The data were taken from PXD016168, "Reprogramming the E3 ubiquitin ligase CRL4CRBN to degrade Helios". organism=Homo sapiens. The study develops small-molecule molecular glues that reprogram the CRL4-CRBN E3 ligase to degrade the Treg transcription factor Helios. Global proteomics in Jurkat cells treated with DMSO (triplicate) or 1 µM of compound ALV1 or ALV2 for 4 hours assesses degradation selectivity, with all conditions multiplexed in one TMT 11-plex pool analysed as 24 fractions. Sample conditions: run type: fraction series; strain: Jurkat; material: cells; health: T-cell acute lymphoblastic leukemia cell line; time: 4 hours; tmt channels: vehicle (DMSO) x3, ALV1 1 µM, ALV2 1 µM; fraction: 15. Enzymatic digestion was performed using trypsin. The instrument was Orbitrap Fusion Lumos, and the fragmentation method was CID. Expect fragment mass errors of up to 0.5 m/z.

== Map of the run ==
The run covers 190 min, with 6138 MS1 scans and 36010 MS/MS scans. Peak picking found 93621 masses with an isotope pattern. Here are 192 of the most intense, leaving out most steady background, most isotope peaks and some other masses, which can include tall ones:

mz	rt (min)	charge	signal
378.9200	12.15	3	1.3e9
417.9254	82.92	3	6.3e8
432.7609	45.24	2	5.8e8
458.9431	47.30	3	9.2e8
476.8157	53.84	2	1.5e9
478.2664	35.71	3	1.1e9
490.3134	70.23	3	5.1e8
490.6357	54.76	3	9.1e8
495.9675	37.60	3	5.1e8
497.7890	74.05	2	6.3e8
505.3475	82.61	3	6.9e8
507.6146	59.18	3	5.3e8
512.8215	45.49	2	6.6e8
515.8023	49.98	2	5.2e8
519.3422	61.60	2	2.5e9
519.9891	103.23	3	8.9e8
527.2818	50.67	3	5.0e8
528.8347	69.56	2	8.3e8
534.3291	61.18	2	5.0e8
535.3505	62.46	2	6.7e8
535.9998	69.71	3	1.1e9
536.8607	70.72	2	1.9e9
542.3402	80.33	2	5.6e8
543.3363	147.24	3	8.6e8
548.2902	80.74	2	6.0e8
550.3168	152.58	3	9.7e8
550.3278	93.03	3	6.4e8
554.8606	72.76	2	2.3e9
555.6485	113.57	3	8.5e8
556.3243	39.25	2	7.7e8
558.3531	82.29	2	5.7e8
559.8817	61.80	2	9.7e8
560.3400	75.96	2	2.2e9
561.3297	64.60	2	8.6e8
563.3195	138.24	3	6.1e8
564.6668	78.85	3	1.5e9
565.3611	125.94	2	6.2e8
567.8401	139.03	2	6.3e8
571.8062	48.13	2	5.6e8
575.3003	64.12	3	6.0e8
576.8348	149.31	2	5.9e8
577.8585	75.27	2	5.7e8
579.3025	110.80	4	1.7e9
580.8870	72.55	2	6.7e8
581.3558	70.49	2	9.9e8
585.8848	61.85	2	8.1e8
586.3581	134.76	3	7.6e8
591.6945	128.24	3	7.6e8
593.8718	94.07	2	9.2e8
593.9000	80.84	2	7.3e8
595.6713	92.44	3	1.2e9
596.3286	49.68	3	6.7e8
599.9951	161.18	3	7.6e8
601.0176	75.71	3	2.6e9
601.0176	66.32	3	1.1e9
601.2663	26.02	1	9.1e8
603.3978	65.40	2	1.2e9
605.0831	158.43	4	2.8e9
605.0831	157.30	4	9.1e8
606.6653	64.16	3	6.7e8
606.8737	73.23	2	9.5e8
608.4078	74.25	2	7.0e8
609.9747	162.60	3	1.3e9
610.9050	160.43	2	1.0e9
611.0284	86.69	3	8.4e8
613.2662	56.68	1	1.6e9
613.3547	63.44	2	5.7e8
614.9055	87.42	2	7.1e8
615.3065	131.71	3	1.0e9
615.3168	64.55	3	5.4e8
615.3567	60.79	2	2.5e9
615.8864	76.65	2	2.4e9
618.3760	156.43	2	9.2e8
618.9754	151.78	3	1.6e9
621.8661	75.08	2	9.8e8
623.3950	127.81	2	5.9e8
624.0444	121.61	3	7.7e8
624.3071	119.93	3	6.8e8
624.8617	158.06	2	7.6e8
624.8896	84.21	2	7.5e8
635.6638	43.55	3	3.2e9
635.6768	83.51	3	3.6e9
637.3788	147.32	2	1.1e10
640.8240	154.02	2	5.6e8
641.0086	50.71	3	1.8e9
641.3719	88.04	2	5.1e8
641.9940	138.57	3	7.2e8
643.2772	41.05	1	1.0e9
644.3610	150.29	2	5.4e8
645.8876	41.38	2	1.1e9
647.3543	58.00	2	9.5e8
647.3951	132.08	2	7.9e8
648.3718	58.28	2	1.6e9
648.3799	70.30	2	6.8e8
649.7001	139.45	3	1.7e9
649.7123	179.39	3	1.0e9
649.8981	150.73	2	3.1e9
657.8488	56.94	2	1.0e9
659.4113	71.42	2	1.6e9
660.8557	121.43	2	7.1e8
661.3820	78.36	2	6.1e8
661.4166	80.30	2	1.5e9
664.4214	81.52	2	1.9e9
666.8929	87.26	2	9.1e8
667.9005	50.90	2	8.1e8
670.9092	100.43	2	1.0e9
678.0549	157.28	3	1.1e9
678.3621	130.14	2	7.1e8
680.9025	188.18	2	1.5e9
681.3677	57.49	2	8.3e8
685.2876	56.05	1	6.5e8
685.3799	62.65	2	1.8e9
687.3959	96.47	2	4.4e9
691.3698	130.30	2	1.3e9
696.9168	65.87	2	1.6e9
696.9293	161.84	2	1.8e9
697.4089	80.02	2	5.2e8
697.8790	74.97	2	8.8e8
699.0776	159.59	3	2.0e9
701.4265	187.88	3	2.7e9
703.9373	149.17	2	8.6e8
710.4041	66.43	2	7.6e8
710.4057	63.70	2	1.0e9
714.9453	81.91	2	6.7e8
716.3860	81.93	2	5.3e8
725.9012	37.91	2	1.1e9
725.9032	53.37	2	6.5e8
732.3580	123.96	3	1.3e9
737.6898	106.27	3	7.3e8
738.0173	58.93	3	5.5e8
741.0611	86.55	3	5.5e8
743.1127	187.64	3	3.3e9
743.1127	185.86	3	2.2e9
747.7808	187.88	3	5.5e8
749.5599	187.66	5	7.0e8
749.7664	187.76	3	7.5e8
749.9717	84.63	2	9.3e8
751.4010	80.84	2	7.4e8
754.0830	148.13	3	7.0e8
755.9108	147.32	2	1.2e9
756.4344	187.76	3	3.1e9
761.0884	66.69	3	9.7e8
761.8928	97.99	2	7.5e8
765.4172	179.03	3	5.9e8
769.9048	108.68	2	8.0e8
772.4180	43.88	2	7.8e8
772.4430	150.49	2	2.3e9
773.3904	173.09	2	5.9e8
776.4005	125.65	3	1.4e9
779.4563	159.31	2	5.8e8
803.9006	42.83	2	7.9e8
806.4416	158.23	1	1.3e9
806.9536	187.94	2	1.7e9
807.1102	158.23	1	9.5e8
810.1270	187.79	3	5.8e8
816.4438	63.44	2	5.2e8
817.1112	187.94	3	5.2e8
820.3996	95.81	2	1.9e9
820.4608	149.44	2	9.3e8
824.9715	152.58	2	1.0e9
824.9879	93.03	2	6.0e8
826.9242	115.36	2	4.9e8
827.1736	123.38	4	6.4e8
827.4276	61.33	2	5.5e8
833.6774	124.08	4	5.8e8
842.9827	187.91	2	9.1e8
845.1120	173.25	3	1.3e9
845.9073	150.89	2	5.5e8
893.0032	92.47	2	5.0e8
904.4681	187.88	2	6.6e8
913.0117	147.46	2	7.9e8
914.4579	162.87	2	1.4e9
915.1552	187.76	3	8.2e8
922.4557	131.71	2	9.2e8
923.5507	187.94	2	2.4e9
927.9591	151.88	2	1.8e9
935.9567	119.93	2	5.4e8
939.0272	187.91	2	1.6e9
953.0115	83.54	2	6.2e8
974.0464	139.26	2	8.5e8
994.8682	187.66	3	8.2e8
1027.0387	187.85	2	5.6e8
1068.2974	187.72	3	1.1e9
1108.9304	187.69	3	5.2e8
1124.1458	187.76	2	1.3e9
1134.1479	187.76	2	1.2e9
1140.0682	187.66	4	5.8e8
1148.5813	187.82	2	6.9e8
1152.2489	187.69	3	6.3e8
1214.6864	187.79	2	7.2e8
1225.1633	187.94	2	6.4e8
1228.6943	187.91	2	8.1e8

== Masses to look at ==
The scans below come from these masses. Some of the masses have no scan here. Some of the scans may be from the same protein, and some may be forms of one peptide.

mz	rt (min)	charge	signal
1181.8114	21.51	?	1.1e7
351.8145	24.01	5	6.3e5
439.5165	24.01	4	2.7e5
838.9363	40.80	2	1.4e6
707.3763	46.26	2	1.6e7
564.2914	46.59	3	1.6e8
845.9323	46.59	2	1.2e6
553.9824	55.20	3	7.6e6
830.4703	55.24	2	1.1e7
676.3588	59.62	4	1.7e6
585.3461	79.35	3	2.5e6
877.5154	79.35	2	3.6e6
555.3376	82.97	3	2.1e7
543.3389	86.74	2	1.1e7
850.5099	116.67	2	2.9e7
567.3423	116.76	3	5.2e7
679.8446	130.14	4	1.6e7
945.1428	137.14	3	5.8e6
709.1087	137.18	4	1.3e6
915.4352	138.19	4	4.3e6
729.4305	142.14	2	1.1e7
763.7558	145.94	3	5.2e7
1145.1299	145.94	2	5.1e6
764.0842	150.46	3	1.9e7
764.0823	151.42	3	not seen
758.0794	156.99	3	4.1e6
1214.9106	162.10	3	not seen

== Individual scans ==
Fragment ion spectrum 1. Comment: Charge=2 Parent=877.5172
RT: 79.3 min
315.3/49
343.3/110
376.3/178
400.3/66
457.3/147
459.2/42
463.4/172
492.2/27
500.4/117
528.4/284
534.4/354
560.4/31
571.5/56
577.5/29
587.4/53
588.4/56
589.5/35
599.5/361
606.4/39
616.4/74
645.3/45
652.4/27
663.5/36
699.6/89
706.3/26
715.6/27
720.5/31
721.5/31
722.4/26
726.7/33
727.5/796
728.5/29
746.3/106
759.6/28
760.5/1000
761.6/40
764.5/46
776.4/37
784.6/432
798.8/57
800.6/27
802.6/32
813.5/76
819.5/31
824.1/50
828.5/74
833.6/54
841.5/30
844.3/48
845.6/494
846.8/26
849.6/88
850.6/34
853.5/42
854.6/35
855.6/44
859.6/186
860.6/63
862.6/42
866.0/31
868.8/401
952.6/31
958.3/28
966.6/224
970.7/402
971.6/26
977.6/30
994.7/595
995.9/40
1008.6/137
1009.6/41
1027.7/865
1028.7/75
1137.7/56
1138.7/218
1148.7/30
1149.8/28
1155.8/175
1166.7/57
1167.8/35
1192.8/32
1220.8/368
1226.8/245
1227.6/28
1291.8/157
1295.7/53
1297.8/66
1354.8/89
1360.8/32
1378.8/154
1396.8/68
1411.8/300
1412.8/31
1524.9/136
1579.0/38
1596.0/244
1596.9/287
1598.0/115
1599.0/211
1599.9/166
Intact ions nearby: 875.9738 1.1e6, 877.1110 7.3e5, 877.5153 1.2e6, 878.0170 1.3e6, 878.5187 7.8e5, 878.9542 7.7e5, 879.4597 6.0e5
Interpretation: (tmt)-LGGAAQGPLPEASK(tmt)
ID confidence: very strong
Labelled peaks: 315.3 a1; 343.3 b1; 376.3 y1; 400.3 b2; 457.3 b3; 463.4 y2; 500.4 a4; 528.4 b4; 534.4 y3; 571.5 a5; 599.5 b5; 663.5 y4; 699.6 a6; 727.5 b6; 728.5 b6 isotope; 760.5 y5; 761.6 y5 isotope; 784.6 b7; 855.6 y6-H2O; 868.8 precursor-H2O(2+); 952.6 y7-H2O; 966.6 a9; 970.7 y7; 971.6 y7 isotope; 977.6 b9-NH3; 994.7 b9; 1027.7 y8; 1028.7 y8 isotope; 1137.7 y9-H2O; 1138.7 y9-NH3; 1155.8 y9; 1192.8 a11; 1220.8 b11; 1226.8 y10; 1227.6 y10 isotope; 1291.8 b12; 1297.8 y11; 1354.8 y12; 1360.8 b13-H2O; 1378.8 b13; 1411.8 y13; 1412.8 y13 isotope

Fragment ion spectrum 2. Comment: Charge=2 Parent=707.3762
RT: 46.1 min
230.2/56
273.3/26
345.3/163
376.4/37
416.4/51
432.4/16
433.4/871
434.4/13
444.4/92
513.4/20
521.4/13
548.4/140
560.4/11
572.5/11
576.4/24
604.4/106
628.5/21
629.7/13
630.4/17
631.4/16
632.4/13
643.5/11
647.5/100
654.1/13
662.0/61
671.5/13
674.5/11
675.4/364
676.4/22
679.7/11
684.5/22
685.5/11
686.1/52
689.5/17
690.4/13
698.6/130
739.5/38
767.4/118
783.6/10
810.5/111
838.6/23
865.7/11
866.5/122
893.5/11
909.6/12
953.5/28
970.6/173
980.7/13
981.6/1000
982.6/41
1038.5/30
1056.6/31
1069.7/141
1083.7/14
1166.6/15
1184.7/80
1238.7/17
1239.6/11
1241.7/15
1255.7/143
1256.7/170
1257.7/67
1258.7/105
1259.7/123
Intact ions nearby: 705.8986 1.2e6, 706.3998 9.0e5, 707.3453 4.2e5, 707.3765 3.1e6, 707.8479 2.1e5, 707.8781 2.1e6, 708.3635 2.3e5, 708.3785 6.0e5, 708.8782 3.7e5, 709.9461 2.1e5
Interpretation: (tmt)-DVC(cam)YVDGK(tmt)
ID confidence: very strong
Labelled peaks: 345.3 b1; 376.4 y1; 433.4 y2; 434.4 y2 isotope; 444.4 b2; 548.4 y3; 576.4 a3; 604.4 b3; 647.5 y4; 698.6 precursor-H2O(2+); 739.5 a4; 767.4 b4; 810.5 y5; 838.6 a5; 866.5 b5; 970.6 y6; 981.6 b6; 982.6 b6 isotope; 1038.5 b7; 1069.7 y7

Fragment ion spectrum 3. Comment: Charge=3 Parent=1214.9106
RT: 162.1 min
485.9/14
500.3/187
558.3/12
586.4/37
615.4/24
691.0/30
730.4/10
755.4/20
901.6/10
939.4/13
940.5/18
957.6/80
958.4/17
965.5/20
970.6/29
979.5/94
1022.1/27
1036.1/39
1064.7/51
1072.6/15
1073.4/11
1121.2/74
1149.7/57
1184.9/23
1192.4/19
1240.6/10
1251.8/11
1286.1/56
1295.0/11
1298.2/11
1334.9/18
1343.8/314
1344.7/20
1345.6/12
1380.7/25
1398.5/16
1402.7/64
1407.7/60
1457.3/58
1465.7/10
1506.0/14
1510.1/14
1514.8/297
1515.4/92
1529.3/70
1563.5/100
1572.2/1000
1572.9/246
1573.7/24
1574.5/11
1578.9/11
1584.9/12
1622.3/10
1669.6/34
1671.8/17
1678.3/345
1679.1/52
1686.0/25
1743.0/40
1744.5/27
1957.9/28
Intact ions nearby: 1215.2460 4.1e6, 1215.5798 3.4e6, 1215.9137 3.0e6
Interpretation: (tmt)-AVGEPMRPLAEEC(cam)C(cam)QLGLGLC(cam)DQVDDPDLR
ID confidence: very strong
Labelled peaks: 500.3 y4; 586.4 b4; 615.4 y5; 691.0 b11(2+); 957.6 y8; 958.4 y8 isotope; 970.6 b7; 979.5 b15(2+); 1036.1 b16(2+); 1064.7 b17(2+); 1121.2 b18(2+); 1149.7 b19(2+); 1286.1 b21(2+); 1343.8 b22(2+); 1380.7 b11; 1402.7 y12; 1407.7 b23(2+); 1457.3 b24(2+); 1514.8 b25(2+); 1529.3 y26(2+); 1563.5 b26-H2O(2+); 1572.2 b26(2+); 1572.9 y14; 1573.7 y14 isotope; 1678.3 b28(2+); 1686.0 y15; 1957.9 b15

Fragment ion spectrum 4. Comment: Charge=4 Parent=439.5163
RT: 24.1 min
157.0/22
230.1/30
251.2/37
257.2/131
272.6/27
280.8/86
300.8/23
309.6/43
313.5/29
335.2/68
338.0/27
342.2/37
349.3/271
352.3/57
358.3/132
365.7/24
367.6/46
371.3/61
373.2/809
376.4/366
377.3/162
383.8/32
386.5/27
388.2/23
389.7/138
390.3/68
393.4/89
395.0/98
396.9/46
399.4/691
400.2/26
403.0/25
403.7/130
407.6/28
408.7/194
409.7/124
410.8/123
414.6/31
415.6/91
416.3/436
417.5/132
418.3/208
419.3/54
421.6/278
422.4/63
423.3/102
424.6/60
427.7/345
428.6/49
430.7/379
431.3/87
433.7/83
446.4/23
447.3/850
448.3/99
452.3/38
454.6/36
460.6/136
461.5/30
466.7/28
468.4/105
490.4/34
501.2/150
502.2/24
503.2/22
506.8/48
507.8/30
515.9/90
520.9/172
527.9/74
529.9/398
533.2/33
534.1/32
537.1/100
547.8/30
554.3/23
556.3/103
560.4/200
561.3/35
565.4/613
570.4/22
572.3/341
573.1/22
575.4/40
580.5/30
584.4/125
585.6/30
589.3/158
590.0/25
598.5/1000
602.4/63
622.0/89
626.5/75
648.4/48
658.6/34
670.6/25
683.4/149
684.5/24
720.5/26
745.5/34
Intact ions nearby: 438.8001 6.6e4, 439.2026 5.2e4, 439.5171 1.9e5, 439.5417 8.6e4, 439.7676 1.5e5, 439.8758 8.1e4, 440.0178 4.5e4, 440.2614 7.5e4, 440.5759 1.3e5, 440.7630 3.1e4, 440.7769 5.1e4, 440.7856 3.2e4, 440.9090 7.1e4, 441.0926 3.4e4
Interpretation: (tmt)-SVPLGHTHHLAK(tmt)
ID confidence: very strong
Labelled peaks: 280.8 y3(2+); 349.3 y4(2+); 358.3 y1-H2O or y7(3+); 376.4 y1; 399.4 b9(3+); 416.3 b2; 447.3 y2; 448.3 y2 isotope; 468.4 y6(2+); 520.9 b8-H2O(2+); 529.9 b8(2+); 537.1 y7(2+); 560.4 y3; 561.3 y3 isotope; 565.4 y8(2+); 598.5 b9(2+); 622.0 y9(2+); 626.5 b4; 683.4 b5; 684.5 b5 isotope

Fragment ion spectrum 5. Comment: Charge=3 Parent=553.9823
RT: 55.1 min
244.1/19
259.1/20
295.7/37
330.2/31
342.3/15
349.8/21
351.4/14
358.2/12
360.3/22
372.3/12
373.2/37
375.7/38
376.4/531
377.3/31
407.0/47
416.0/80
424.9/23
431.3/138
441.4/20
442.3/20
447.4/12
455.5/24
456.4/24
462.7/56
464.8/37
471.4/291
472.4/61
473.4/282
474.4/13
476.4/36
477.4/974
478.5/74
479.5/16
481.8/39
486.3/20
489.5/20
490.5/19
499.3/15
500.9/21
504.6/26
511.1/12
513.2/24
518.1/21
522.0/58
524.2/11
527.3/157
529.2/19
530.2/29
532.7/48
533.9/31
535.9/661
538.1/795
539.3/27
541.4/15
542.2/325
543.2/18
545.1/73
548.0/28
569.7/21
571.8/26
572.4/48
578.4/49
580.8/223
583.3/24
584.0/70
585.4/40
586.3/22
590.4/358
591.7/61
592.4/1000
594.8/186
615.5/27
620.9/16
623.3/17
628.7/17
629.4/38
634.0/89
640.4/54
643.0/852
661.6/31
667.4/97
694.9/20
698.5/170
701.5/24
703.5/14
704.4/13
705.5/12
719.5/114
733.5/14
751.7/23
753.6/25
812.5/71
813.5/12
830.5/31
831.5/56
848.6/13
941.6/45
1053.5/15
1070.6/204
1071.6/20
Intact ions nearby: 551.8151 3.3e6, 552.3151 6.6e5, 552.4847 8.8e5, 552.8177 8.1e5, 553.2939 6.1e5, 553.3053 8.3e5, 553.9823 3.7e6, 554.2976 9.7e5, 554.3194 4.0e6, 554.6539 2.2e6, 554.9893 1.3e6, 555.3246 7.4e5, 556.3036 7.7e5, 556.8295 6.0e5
Interpretation: (tmt)-SNPGLNEEITK(tmt)
ID confidence: very strong
Labelled peaks: 349.8 b5(2+); 376.4 y1; 377.3 y1 isotope; 416.0 y5-H2O(2+); 424.9 y5(2+); 431.3 b2; 471.4 b7(2+); 477.4 y2; 478.5 y2 isotope; 481.8 y6(2+); 535.9 b8(2+); 538.1 y7(2+); 585.4 b4; 590.4 y3; 592.4 b9(2+); 615.5 y9(2+); 634.0 b10-H2O(2+); 643.0 b10(2+); 698.5 b5; 701.5 y4-H2O; 719.5 y4; 812.5 b6; 813.5 b6 isotope; 848.6 y5; 941.6 b7; 1070.6 b8; 1071.6 b8 isotope

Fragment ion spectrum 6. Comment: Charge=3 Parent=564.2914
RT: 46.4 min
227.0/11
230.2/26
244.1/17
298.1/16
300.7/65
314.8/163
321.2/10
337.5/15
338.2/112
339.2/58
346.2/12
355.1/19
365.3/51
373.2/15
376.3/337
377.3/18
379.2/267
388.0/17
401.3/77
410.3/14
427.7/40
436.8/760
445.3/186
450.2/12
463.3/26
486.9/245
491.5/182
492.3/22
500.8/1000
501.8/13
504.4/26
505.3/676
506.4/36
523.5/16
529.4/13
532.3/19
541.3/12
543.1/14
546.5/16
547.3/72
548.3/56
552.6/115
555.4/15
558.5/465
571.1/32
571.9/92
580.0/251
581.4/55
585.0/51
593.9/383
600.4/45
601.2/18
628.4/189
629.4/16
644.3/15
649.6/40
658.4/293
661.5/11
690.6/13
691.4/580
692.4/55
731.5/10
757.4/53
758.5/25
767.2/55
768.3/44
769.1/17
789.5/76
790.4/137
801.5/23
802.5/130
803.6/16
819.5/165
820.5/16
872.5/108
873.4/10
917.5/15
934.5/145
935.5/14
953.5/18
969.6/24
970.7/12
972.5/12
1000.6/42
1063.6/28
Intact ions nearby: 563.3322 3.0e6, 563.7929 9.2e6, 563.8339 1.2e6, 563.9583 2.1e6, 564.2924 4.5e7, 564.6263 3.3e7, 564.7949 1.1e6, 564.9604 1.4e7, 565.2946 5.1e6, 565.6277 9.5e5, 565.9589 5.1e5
Interpretation: (tmt)-GGFHEDQWEK(tmt)
ID confidence: very strong
Labelled peaks: 314.8 b4(2+); 376.3 y1; 377.3 y1 isotope; 379.2 b5(2+); 436.8 b6(2+); 463.3 a3; 491.5 b3; 492.3 b3 isotope; 500.8 b7(2+); 505.3 y2; 506.4 y2 isotope; 558.5 precursor-H2O(3+); 593.9 b8(2+); 600.4 a4; 628.4 b4; 629.4 b4 isotope; 658.4 b9(2+); 691.4 y3; 692.4 y3 isotope; 757.4 b5; 758.5 b5 isotope; 801.5 y4-H2O; 802.5 y4-NH3; 803.6 y4-NH3 isotope; 819.5 y4; 820.5 y4 isotope; 872.5 b6; 873.4 b6 isotope; 934.5 y5; 935.5 y5 isotope; 1000.6 b7; 1063.6 y6

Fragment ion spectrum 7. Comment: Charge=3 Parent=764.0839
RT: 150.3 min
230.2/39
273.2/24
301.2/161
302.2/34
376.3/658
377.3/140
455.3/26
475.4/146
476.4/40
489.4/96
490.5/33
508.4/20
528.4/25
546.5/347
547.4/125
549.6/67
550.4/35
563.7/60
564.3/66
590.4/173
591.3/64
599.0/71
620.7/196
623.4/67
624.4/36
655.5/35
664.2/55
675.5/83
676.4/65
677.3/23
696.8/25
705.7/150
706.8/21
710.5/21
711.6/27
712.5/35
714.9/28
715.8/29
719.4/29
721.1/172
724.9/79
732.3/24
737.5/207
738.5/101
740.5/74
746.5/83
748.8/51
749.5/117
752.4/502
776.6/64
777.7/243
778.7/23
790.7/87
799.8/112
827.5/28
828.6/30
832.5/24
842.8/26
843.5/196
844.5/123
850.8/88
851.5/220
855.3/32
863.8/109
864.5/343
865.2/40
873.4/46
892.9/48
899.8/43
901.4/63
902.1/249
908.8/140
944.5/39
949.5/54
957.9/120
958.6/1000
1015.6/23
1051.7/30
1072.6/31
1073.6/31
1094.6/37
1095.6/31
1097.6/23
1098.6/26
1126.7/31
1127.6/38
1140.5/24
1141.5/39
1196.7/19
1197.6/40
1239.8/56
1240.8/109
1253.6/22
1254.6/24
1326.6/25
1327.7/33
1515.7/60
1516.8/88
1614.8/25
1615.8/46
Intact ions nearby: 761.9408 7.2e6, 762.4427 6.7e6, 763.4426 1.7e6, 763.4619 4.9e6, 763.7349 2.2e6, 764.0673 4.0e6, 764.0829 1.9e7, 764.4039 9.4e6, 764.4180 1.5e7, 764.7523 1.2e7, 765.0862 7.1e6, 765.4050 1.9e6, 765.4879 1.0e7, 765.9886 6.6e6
Interpretation: (tmt)-IN(deam)GEAQPWLSTSTEGLK(tmt)
ID confidence: strong
Labelled peaks: 376.3 y1; 377.3 y1 isotope; 489.4 y2; 490.5 y2 isotope; 528.4 y3-H2O; 546.5 y3; 547.4 y3 isotope; 620.7 b9(2+); 675.5 y4; 705.7 b11-H2O(2+); 776.6 y5; 799.8 b13-H2O(2+); 843.5 b6; 844.5 b6 isotope; 957.9 b16(2+); 1051.7 y8; 1126.7 b8; 1239.8 b9; 1326.6 b10; 1615.8 b13

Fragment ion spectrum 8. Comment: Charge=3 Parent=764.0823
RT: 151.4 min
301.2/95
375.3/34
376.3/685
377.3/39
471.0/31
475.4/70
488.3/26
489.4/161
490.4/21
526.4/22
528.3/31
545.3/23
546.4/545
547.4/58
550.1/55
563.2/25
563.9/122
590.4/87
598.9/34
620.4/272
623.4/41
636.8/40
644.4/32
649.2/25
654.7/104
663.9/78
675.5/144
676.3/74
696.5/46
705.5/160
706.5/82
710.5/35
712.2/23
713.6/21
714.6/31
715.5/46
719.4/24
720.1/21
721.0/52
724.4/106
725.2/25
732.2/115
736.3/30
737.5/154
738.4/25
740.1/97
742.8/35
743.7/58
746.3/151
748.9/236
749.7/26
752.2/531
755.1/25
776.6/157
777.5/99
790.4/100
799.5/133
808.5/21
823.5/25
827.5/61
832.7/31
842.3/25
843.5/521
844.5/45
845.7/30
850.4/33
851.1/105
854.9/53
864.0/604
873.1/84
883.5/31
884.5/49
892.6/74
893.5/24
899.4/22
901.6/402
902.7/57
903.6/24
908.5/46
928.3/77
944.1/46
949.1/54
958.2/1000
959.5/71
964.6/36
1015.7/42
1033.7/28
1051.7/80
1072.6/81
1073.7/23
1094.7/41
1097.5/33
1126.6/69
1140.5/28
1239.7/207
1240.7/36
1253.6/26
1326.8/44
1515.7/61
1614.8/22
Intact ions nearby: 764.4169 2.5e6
Same precursor as scan 7. Shared peaks include scan 7's b10, b16(2+), y1, y2, y3, y4, y5 and y8.
Interpretation: (tmt)-IN(deam)GEAQPWLSTSTEGLK(tmt)
ID confidence: strong
Labelled peaks: 376.3 y1; 377.3 y1 isotope; 489.4 y2; 490.4 y2 isotope; 526.4 y8(2+); 546.4 y3; 547.4 y3 isotope; 563.9 b8(2+); 620.4 b9(2+); 644.4 b4; 663.9 b10(2+); 675.5 y4; 676.3 y4 isotope; 705.5 b11-H2O(2+); 715.5 b5; 724.4 y11(2+); 748.9 b12-H2O(2+); 776.6 y5; 777.5 y5 isotope; 799.5 b13-H2O(2+); 808.5 b13(2+); 843.5 b6; 844.5 b6 isotope; 864.0 b14-H2O(2+); 873.1 b14(2+); 901.6 b15(2+); 958.2 b16(2+); 964.6 y7; 1051.7 y8; 1126.6 b8; 1239.7 b9; 1240.7 b9 isotope; 1326.8 b10

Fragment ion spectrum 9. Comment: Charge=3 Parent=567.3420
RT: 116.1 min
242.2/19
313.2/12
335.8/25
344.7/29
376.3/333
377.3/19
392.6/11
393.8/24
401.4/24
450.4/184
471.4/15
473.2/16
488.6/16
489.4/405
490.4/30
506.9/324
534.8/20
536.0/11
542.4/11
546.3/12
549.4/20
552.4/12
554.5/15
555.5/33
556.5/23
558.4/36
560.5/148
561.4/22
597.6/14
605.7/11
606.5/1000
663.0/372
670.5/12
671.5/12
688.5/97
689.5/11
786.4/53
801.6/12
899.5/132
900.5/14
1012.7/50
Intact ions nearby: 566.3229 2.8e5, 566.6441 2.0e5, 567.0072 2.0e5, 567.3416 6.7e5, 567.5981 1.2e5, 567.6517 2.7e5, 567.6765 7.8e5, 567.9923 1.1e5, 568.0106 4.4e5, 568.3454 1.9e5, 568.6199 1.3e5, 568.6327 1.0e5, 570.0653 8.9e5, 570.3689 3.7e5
Interpretation: (tmt)-NQNEALLQAIK(tmt)
ID confidence: very strong
Labelled peaks: 344.7 y4(2+); 376.3 y1; 377.3 y1 isotope; 393.8 b5(2+); 401.4 y5(2+); 450.4 b6(2+); 489.4 y2; 490.4 y2 isotope; 506.9 b7(2+); 560.5 y3; 561.4 y3 isotope; 606.5 b9(2+); 663.0 b10(2+); 688.5 y4; 689.5 y4 isotope; 786.4 b5; 801.6 y5; 899.5 b6; 900.5 b6 isotope; 1012.7 b7

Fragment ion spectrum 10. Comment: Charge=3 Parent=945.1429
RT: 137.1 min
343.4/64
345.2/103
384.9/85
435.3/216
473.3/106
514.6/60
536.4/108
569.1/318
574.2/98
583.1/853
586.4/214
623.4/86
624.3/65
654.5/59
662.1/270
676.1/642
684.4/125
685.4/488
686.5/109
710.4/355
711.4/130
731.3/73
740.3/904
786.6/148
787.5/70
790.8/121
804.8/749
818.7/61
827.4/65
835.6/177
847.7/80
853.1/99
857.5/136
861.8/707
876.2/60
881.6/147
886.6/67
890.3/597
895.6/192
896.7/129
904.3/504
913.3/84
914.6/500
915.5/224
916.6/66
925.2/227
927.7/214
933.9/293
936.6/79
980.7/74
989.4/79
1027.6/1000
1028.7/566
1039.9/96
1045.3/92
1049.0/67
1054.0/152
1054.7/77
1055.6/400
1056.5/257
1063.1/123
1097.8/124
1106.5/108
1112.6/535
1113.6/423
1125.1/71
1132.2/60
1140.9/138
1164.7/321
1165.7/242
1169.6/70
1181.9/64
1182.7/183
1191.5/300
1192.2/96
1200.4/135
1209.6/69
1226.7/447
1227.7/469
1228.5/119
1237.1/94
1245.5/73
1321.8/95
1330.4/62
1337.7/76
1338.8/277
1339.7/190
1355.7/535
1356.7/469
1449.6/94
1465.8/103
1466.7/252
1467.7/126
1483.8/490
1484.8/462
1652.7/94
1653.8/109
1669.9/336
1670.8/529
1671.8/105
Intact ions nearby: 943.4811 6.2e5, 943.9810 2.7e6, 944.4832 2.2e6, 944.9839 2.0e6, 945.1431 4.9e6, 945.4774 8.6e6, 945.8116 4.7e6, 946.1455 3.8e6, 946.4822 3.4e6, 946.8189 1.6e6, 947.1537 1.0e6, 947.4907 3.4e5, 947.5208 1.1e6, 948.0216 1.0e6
Interpretation: (tmt)-DQLVTQLHWQENGPTFSSTPYR
ID confidence: very strong
Labelled peaks: 343.4 b4(2+); 345.2 b1; 435.3 y3; 473.3 b2; 536.4 y4; 583.1 b8(2+); 586.4 b3; 623.4 y5; 676.1 b9(2+); 685.4 b4; 686.5 b4 isotope; 710.4 y6; 711.4 y6 isotope; 740.3 b10(2+); 786.6 b5; 787.5 b5 isotope; 804.8 b11(2+); 835.6 y14(2+); 857.5 y7; 861.8 b12(2+); 886.6 a6; 890.3 b13(2+); 904.3 y15(2+); 914.6 b6; 915.5 b6 isotope; 989.4 b15(2+); 1027.6 b7; 1028.7 b7 isotope; 1055.6 y9; 1056.5 y9 isotope; 1106.5 b17(2+); 1112.6 y10; 1113.6 y10 isotope; 1164.7 b8; 1165.7 b8 isotope; 1200.4 b19(2+); 1209.6 y11-NH3; 1226.7 y11; 1330.4 b21(2+); 1337.7 y12-H2O; 1355.7 y12; 1356.7 y12 isotope; 1465.8 y13-H2O; 1466.7 y13-NH3; 1467.7 y13-NH3 isotope; 1483.8 y13; 1484.8 y13 isotope; 1669.9 y14

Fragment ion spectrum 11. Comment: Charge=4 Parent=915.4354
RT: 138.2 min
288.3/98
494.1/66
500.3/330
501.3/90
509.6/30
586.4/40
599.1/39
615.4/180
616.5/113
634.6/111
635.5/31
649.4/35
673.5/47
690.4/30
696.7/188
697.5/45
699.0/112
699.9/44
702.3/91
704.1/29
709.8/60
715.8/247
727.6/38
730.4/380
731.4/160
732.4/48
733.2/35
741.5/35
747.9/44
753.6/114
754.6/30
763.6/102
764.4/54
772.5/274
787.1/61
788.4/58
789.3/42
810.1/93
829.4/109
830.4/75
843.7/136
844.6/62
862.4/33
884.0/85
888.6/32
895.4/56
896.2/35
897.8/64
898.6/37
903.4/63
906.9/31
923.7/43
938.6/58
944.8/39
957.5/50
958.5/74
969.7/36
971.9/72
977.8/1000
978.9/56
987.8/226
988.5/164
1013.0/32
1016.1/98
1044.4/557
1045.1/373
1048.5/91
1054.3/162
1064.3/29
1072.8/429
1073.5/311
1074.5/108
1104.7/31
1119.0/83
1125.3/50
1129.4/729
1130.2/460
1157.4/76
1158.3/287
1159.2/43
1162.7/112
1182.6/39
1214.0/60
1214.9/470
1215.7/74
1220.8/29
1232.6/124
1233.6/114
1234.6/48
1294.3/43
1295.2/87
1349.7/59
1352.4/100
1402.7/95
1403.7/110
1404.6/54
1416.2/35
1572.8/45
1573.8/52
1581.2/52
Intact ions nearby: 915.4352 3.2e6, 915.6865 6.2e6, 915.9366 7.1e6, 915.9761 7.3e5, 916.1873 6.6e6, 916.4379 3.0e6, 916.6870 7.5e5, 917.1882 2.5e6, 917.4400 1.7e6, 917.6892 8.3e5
Against scan 3, the neutral mass is about 16.00 Da heavier. Recurring here: scan 3's b4, y4, y5, y8, y12 and y14. Shifted by that mass, divided by the ion's charge: scan 3's b11(2+) to 699.0, b16(2+) to 1044.4, b17(2+) to 1072.8, b18(2+) to 1129.4, b21(2+) to 1294.3.
Interpretation: (tmt)-AVGEPM(ox)RPLAEEC(cam)C(cam)QLGLGLC(cam)DQVDDPDLR
ID confidence: very strong
Labelled peaks: 288.3 y2; 500.3 y4; 501.3 y4 isotope; 586.4 b4; 615.4 y5; 634.6 b10(2+); 673.5 y11(2+); 699.0 b11(2+); 730.4 y6; 731.4 y6 isotope; 763.6 b12(2+); 829.4 y7; 843.7 y15(2+) or b13(2+); 957.5 y8; 969.7 b7-NH3; 987.8 y17(2+) or b15(2+); 1044.4 b16(2+); 1072.8 b17(2+); 1129.4 b18(2+); 1232.6 y10; 1233.6 y10 isotope; 1294.3 b21(2+); 1402.7 y12; 1572.8 y14; 1573.8 y14 isotope

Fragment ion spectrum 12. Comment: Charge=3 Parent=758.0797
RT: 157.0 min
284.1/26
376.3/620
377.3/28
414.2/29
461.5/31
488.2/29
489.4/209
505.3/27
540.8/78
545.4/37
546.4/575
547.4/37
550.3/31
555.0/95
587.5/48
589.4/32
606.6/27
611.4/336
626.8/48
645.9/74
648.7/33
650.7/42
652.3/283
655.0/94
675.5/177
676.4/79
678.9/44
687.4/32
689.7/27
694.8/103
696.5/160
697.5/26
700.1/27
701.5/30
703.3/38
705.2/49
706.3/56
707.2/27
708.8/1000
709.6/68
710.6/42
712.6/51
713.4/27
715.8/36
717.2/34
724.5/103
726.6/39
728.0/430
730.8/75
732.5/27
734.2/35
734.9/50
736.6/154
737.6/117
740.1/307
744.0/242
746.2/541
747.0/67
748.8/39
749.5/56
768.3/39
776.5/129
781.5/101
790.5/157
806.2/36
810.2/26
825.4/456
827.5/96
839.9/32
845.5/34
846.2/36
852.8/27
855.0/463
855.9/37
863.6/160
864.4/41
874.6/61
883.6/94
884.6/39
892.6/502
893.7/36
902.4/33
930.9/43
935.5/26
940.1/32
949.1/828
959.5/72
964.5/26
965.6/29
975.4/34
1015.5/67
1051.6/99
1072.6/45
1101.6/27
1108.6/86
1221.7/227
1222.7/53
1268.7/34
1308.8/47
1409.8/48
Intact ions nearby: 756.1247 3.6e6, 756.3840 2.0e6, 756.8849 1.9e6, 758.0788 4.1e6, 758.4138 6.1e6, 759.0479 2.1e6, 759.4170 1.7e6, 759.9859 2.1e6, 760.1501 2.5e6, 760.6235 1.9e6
Against scan 8, the neutral mass is about 18.01 Da lighter. Recurring here: scan 8's y1, y2, y3, y4, y5, y7, y8 and y11(2+). Moved by the same mass, divided by the ion's charge: scan 8's b6 to 825.4, b8 to 1108.6, b8(2+) to 555.0, b9 to 1221.7, b9(2+) to 611.4.
Interpretation: (tmt)-IN(-nh3)GEAQPWLSTSTEGLK(tmt)
ID confidence: moderate
Labelled peaks: 376.3 y1; 377.3 y1 isotope; 489.4 y2; 546.4 y3; 547.4 y3 isotope; 555.0 b8(2+); 611.4 b9(2+); 655.0 b10(2+); 675.5 y4; 676.4 y4 isotope; 696.5 b11-H2O(2+); 724.5 y11(2+); 740.1 b12-H2O(2+); 776.5 y5; 790.5 b13-H2O(2+); 825.4 b6; 855.0 b14-H2O(2+); 863.6 y6; 883.6 b15-H2O(2+); 892.6 b15(2+); 949.1 b16(2+); 964.5 y7; 965.6 y16(2+); 1051.6 y8; 1108.6 b8; 1221.7 b9; 1222.7 b9 isotope; 1308.8 b10; 1409.8 b11

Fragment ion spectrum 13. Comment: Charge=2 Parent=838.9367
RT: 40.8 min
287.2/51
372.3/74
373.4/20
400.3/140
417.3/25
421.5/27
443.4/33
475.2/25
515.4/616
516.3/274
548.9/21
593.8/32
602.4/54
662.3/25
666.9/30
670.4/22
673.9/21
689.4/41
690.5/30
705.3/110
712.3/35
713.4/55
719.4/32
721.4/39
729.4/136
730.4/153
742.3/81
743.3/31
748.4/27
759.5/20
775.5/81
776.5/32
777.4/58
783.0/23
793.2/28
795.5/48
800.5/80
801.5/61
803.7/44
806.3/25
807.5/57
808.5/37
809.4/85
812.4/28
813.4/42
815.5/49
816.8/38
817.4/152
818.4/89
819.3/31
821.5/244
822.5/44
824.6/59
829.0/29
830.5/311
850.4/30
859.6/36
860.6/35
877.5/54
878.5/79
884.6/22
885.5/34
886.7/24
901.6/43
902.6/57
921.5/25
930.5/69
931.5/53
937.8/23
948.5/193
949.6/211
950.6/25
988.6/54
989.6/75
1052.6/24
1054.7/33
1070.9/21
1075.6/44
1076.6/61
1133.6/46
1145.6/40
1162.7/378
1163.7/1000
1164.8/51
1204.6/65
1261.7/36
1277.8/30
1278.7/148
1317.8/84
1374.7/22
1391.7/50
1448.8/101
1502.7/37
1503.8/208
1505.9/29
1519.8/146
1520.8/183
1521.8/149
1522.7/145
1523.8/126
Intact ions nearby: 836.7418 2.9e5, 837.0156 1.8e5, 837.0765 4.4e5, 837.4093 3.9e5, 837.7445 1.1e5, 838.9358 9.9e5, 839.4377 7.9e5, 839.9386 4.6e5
Interpretation: (tmt)-GLDSSSTAPSALGER
ID confidence: very strong
Labelled peaks: 372.3 a2; 400.3 b2; 515.4 b3; 516.3 b3 isotope; 602.4 b4; 689.4 b5; 729.4 y7; 748.4 a6; 800.5 y8; 859.6 b7-H2O; 877.5 b7; 884.6 y9-NH3; 901.6 y9; 930.5 b8-H2O; 948.5 b8; 988.6 y10; 1075.6 y11; 1145.6 y12-NH3; 1162.7 y12; 1502.7 b14

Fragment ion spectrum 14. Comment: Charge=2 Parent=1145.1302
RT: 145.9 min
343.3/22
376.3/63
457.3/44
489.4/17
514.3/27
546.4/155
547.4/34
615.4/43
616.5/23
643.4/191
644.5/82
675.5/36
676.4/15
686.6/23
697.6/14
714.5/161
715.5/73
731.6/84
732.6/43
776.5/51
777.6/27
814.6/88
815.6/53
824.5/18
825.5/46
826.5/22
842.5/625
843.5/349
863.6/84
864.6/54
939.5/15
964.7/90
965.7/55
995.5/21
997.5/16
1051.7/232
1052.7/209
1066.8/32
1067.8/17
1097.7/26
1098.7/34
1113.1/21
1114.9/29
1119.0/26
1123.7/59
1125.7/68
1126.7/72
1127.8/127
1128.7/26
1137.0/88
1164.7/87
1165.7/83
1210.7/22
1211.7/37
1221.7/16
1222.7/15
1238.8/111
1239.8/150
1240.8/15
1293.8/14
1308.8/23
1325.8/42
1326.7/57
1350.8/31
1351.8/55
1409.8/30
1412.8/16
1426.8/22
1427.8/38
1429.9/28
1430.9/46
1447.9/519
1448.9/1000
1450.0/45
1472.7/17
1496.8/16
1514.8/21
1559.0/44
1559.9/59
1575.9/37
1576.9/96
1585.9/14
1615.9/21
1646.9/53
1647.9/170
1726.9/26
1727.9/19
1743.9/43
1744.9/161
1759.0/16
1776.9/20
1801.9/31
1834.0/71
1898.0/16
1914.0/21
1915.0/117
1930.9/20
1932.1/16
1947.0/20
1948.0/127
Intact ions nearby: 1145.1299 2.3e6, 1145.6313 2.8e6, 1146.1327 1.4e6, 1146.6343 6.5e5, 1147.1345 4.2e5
Relative to scan 8, this peptide measures about 0.98 Da lighter. Recurring here: that scan's y1, y2, y3, y4, y5, y7 and y8.
Interpretation: (tmt)-INGEAQPWLSTSTEGLK(tmt)
ID confidence: very strong
Labelled peaks: 343.3 b1; 376.3 y1; 457.3 b2; 489.4 y2; 514.3 b3; 546.4 y3; 547.4 y3 isotope; 615.4 a4; 643.4 b4; 644.5 b4 isotope; 675.5 y4; 676.4 y4 isotope; 686.6 a5; 714.5 b5; 715.5 b5 isotope; 776.5 y5; 777.6 y5 isotope; 814.6 a6; 824.5 b6-H2O; 825.5 b6-NH3; 826.5 b6-NH3 isotope; 842.5 b6; 843.5 b6 isotope; 863.6 y6; 864.6 y6 isotope; 939.5 b7; 964.7 y7; 965.7 y7 isotope; 1051.7 y8; 1097.7 a8; 1125.7 b8; 1137.0 precursor-NH3(2+); 1164.7 y9; 1210.7 a9; 1221.7 b9-NH3; 1222.7 b9-NH3 isotope; 1238.8 b9; 1308.8 b10-NH3; 1325.8 b10; 1350.8 y10; 1409.8 b11-NH3; 1426.8 b11; 1429.9 y11-H2O; 1430.9 y11-NH3; 1447.9 y11; 1496.8 b12-NH3; 1559.0 y12-NH3; 1575.9 y12; 1646.9 y13; 1726.9 b14-NH3; 1727.9 b14-NH3 isotope; 1743.9 b14; 1914.0 b16

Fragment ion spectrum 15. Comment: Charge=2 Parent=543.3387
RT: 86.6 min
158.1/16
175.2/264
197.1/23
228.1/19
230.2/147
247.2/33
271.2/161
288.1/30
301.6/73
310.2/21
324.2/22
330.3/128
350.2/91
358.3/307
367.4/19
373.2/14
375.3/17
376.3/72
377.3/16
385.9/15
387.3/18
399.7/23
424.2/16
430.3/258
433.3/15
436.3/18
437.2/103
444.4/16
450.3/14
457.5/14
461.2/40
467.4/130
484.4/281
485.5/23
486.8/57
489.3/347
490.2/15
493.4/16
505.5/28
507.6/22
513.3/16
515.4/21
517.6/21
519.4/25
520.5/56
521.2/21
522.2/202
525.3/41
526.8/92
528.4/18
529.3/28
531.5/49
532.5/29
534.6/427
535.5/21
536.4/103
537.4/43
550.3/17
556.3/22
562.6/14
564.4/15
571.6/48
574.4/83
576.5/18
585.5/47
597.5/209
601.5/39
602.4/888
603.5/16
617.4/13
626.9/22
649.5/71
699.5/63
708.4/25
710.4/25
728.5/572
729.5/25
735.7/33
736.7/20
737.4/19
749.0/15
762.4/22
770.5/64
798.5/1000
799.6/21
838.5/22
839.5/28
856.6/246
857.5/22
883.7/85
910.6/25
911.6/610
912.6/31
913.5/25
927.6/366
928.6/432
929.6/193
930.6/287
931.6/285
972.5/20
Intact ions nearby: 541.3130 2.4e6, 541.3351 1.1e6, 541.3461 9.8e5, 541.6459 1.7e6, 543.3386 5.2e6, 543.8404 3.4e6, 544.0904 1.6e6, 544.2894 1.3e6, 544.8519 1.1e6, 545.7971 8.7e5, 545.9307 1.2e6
Interpretation: (tmt)-QMLPVIR
ID confidence: very strong
Labelled peaks: 175.2 y1; 271.2 y2-NH3; 288.1 y2; 330.3 a1; 358.3 b1; 461.2 a2; 467.4 y4-NH3; 484.4 y4; 485.5 y4 isotope; 489.3 b2; 490.2 b2 isotope; 534.6 precursor-H2O(2+); 574.4 a3; 585.5 b3-NH3; 597.5 y5; 602.4 b3; 603.5 b3 isotope; 699.5 b4; 728.5 y6; 729.5 y6 isotope; 770.5 a5; 798.5 b5; 799.6 b5 isotope; 883.7 a6; 911.6 b6; 912.6 b6 isotope

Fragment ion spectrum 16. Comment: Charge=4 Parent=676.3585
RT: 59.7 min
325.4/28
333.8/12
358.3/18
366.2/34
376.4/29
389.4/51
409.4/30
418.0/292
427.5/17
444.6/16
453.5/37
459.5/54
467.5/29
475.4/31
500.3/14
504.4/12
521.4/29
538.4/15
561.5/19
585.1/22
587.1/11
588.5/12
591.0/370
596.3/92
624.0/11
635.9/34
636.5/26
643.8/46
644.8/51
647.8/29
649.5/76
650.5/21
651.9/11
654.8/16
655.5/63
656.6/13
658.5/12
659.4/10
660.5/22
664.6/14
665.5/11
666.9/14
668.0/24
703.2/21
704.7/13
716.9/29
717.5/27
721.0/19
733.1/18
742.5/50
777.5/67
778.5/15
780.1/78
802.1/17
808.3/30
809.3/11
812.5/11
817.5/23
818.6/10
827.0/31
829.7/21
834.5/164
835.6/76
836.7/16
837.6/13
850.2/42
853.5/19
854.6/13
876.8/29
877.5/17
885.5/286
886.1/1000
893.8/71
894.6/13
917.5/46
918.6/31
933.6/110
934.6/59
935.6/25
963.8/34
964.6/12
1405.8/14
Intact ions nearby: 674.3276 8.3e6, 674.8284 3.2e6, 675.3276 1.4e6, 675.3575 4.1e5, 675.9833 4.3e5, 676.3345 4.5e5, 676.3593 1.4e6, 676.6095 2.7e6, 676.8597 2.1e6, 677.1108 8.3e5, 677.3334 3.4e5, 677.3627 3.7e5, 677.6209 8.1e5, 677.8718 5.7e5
Interpretation: (tmt)-QYQQGVPAGHHPQQPGGGGLLPLH
ID confidence: very strong
Labelled peaks: 366.2 y3; 418.0 b5(2+); 459.5 y10(2+); 521.4 b2; 591.0 y18(3+); 596.3 b14(3+); 635.9 y13(2+); 716.9 b11(2+); 777.5 b4; 778.5 b4 isotope; 817.5 b5-NH3; 818.6 b5-NH3 isotope; 829.7 b13(2+); 834.5 b5; 835.6 b5 isotope; 885.5 y18(2+); 917.5 y10; 918.6 y10 isotope; 933.6 b6; 934.6 b6 isotope

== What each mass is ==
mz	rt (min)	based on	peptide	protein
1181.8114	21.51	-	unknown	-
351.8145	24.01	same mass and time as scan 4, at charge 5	(tmt)-SVPLGHTHHLAK(tmt)	IPO4
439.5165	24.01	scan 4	(tmt)-SVPLGHTHHLAK(tmt)	IPO4
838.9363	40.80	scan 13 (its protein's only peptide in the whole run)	(tmt)-GLDSSSTAPSALGER	PER1 (rests on one peptide)
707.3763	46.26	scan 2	(tmt)-DVC(cam)YVDGK(tmt)	RRN3
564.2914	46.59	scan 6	(tmt)-GGFHEDQWEK(tmt)	TTC4
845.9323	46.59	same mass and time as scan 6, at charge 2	(tmt)-GGFHEDQWEK(tmt)	TTC4
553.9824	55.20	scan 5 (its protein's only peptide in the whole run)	(tmt)-SNPGLNEEITK(tmt)	RAD54B (rests on one peptide)
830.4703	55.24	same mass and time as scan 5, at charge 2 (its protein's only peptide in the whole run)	(tmt)-SNPGLNEEITK(tmt)	RAD54B (rests on one peptide)
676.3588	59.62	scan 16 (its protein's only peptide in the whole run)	(tmt)-QYQQGVPAGHHPQQPGGGGLLPLH	RBCK1 (rests on one peptide)
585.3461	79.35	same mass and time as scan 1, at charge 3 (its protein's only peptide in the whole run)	(tmt)-LGGAAQGPLPEASK(tmt)	DOT1L (rests on one peptide)
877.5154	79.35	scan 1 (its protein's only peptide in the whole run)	(tmt)-LGGAAQGPLPEASK(tmt)	DOT1L (rests on one peptide)
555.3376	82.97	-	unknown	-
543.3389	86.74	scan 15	(tmt)-QMLPVIR	RRN3
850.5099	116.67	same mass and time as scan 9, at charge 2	(tmt)-NQNEALLQAIK(tmt)	TTC4
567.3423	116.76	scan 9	(tmt)-NQNEALLQAIK(tmt)	TTC4
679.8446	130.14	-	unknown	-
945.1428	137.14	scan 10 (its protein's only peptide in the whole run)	(tmt)-DQLVTQLHWQENGPTFSSTPYR	PREB (rests on one peptide)
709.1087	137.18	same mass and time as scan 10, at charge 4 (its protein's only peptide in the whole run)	(tmt)-DQLVTQLHWQENGPTFSSTPYR	PREB (rests on one peptide)
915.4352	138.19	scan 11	(tmt)-AVGEPM(ox)RPLAEEC(cam)C(cam)QLGLGLC(cam)DQVDDPDLR	IPO4
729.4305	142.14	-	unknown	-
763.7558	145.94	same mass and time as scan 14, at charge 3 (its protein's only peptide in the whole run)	(tmt)-INGEAQPWLSTSTEGLK(tmt)	IRF2BP2 (rests on one peptide)
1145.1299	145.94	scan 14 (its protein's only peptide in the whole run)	(tmt)-INGEAQPWLSTSTEGLK(tmt)	IRF2BP2 (rests on one peptide)
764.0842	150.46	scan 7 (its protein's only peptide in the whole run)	(tmt)-IN(deam)GEAQPWLSTSTEGLK(tmt)	IRF2BP2 (rests on one peptide)
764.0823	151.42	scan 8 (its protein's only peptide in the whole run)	(tmt)-IN(deam)GEAQPWLSTSTEGLK(tmt)	IRF2BP2 (rests on one peptide)
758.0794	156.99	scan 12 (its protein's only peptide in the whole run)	(tmt)-IN(-nh3)GEAQPWLSTSTEGLK(tmt) (uncertain)	IRF2BP2, if the peptide is right (rests on one peptide)
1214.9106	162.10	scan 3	(tmt)-AVGEPMRPLAEEC(cam)C(cam)QLGLGLC(cam)DQVDDPDLR	IPO4

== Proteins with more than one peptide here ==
- Scans 2 and 15: 2 peptides of RNA polymerase I-specific transcription initiation factor RRN3 (RRN3, Q9NYV6). These scans cover residues 327-334 and 535-541 of its 651 residues.
- Scans 3, 4 and 11: 2 peptides of Importin-4 (IPO4, Q8TEX9). These scans cover residues 446-457 and 554-583 of its 1081 residues.
- Scans 6 and 9: 2 peptides of Tetratricopeptide repeat protein 4 (TTC4, O95801). These scans cover residues 28-37 and 217-227 of its 387 residues.